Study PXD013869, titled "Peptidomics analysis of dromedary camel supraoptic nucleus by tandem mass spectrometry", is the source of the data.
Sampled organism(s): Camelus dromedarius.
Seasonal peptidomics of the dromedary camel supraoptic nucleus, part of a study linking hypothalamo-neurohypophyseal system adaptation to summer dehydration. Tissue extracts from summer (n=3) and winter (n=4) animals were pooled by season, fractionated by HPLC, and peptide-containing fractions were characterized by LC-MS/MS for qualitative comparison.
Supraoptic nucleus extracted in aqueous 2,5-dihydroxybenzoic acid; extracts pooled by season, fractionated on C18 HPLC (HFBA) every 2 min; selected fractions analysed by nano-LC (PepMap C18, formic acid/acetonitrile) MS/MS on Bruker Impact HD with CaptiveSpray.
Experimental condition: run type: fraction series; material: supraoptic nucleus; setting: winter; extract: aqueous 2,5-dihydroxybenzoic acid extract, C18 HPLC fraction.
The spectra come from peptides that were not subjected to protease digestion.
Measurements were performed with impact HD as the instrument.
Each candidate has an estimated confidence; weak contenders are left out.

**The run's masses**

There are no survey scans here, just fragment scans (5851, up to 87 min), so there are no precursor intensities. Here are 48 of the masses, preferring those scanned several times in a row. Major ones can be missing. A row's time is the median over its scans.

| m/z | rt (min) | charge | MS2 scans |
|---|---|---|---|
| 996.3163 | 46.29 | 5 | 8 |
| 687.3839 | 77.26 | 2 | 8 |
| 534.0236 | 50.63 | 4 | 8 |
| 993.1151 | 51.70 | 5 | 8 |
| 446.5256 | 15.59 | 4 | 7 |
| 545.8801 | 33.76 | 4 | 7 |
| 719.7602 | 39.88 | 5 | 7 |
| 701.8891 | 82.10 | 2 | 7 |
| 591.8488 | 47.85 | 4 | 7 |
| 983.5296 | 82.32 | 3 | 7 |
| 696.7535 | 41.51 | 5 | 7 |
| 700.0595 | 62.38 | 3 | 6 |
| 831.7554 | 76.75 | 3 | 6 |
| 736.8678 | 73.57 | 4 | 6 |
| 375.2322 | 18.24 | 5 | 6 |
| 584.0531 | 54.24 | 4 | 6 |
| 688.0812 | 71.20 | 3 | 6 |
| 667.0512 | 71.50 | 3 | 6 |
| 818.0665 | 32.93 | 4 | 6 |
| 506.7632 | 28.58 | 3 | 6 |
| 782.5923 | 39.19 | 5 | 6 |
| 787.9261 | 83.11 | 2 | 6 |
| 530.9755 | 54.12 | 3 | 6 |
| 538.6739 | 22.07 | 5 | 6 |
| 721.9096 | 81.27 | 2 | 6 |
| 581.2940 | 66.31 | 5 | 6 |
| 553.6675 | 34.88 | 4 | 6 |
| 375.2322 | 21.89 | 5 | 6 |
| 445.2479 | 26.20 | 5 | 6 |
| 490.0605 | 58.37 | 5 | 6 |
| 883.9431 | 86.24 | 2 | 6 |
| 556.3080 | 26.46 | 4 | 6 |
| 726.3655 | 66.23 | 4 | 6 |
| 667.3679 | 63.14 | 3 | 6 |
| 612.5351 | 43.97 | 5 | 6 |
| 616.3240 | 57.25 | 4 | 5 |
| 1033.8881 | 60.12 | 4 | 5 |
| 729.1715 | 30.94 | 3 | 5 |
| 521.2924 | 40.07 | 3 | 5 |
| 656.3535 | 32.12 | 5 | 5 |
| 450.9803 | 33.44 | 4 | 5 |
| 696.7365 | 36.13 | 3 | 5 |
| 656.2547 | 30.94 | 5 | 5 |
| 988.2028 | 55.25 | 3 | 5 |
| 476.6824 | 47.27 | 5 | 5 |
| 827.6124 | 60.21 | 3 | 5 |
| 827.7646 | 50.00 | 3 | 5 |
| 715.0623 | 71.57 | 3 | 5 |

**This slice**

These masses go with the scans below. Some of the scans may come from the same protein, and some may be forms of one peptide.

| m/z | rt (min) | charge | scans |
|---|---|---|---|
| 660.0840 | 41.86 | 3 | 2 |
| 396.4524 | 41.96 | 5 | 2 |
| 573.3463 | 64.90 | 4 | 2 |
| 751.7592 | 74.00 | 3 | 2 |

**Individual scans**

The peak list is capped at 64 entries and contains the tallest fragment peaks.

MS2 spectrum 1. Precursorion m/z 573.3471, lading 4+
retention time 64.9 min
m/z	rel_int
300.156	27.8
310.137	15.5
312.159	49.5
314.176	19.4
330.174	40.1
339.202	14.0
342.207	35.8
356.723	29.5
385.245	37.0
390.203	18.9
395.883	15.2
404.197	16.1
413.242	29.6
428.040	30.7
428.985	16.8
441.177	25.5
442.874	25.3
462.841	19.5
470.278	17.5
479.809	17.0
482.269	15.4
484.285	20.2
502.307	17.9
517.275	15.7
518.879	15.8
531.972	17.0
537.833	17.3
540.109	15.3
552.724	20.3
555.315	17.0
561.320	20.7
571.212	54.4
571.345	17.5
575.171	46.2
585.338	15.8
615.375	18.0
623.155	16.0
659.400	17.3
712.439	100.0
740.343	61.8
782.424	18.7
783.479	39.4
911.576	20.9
Leading candidate: IVEALAGKEVAAQVKAPLVLRD (very likely, 90%)
Labelled peaks: 712.439 -> y(6), 783.479 -> y(7), 385.245 -> a(4), 342.207 -> b(3), 413.242 -> b(4), 356.723 -> y(6)++, 300.156 -> internal-VEA, 911.576 -> y(8), 484.285 -> y(4)-H2O, 314.176 -> internal-EAL, 502.307 -> y(4)

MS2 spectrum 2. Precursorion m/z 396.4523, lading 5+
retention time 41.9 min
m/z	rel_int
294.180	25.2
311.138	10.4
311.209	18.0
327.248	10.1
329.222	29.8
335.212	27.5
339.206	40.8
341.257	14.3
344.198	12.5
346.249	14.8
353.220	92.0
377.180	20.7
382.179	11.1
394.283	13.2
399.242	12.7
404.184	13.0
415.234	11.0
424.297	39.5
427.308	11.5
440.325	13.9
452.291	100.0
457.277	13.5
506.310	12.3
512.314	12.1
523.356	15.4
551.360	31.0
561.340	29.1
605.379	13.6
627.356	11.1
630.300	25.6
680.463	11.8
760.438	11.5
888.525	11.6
Leading candidate: (-17.03)-QKIVVKVLKAQAQSQKAK (very likely, 90%)
Labelled peaks: 452.291 -> b(4), 353.220 -> b(3), 424.297 -> a(4), 551.360 -> b(5), 329.222 -> y(3)-NH3, 561.340 -> y(5), 335.212 -> b(3)-H2O, 346.249 -> y(3), 341.257 -> internal-KIV, 440.325 -> internal-KIVV, 457.277 -> y(4)-NH3, 344.198 -> internal-SQK, 760.438 -> y(7), 415.234 -> internal-SQKA

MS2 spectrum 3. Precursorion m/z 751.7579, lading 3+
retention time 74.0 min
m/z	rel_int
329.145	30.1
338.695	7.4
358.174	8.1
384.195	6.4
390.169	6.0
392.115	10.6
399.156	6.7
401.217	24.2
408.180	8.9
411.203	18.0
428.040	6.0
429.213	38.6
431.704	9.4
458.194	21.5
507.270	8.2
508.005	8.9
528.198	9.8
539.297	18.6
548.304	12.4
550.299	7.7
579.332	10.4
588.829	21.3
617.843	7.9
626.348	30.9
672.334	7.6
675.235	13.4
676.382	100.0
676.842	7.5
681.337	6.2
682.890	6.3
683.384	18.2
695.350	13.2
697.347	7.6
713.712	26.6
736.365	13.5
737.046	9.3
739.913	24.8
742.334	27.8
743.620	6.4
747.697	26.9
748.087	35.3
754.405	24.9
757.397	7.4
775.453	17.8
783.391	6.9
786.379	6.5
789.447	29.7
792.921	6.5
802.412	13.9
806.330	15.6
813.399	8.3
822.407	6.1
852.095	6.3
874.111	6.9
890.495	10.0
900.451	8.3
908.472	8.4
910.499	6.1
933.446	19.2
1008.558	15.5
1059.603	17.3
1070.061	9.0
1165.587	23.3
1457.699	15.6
Leading candidate: SGQAAGRPLVASVGLNVPASVRF (very likely, 90%)
Labelled peaks: 676.382 -> y(6), 626.348 -> b(14)++, 789.447 -> b(17)++, 739.913 -> b(16)++, 588.829 -> b(13)-H2O++, 539.297 -> b(12)-H2O++, 775.453 -> y(7), 1059.603 -> y(10), 1008.558 -> b(11), 548.304 -> b(12)++, 579.332 -> y(5), 338.695 -> y(6)++, 682.890 -> b(15)++

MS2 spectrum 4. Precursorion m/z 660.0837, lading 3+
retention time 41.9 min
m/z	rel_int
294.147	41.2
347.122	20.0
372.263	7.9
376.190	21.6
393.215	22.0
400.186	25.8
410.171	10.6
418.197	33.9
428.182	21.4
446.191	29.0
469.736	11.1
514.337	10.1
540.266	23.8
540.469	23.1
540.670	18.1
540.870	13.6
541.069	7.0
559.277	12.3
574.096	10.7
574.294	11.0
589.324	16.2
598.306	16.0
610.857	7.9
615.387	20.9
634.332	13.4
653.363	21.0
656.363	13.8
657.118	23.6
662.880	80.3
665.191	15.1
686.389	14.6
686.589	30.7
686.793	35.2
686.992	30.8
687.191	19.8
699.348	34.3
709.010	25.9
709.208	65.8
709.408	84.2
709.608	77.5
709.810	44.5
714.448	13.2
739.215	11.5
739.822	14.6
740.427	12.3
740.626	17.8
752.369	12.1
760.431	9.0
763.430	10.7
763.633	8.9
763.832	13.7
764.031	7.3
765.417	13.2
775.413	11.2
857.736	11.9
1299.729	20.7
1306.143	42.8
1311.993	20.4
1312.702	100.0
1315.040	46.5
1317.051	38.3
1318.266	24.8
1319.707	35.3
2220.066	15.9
Leading candidate: (-17.03)-QKIVVKVLKAQAQSQKAK (toss-up, 60%)
Labelled peaks: 714.448 -> y(13)++, 760.431 -> y(7)

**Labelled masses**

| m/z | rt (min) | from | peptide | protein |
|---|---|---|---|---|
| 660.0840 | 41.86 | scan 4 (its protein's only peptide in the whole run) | (-17.03)-QKIVVKVLKAQAQSQKAK (uncertain) | Large ribosomal subunit protein eL34 (A0A5N4E062), if the peptide is right (rests on one peptide) |
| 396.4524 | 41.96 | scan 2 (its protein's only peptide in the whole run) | (-17.03)-QKIVVKVLKAQAQSQKAK | Large ribosomal subunit protein eL34 (A0A5N4E062) (rests on one peptide) |
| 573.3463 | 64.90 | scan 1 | IVEALAGKEVAAQVKAPLVLRD | Parkinson disease protein 7 homolog (A0A5N4DDL3) |
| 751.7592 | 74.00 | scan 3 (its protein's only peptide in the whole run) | SGQAAGRPLVASVGLNVPASVRF | Cytochrome b-c1 complex subunit Rieske, mitochondrial (A0A5N4DV04) (rests on one peptide) |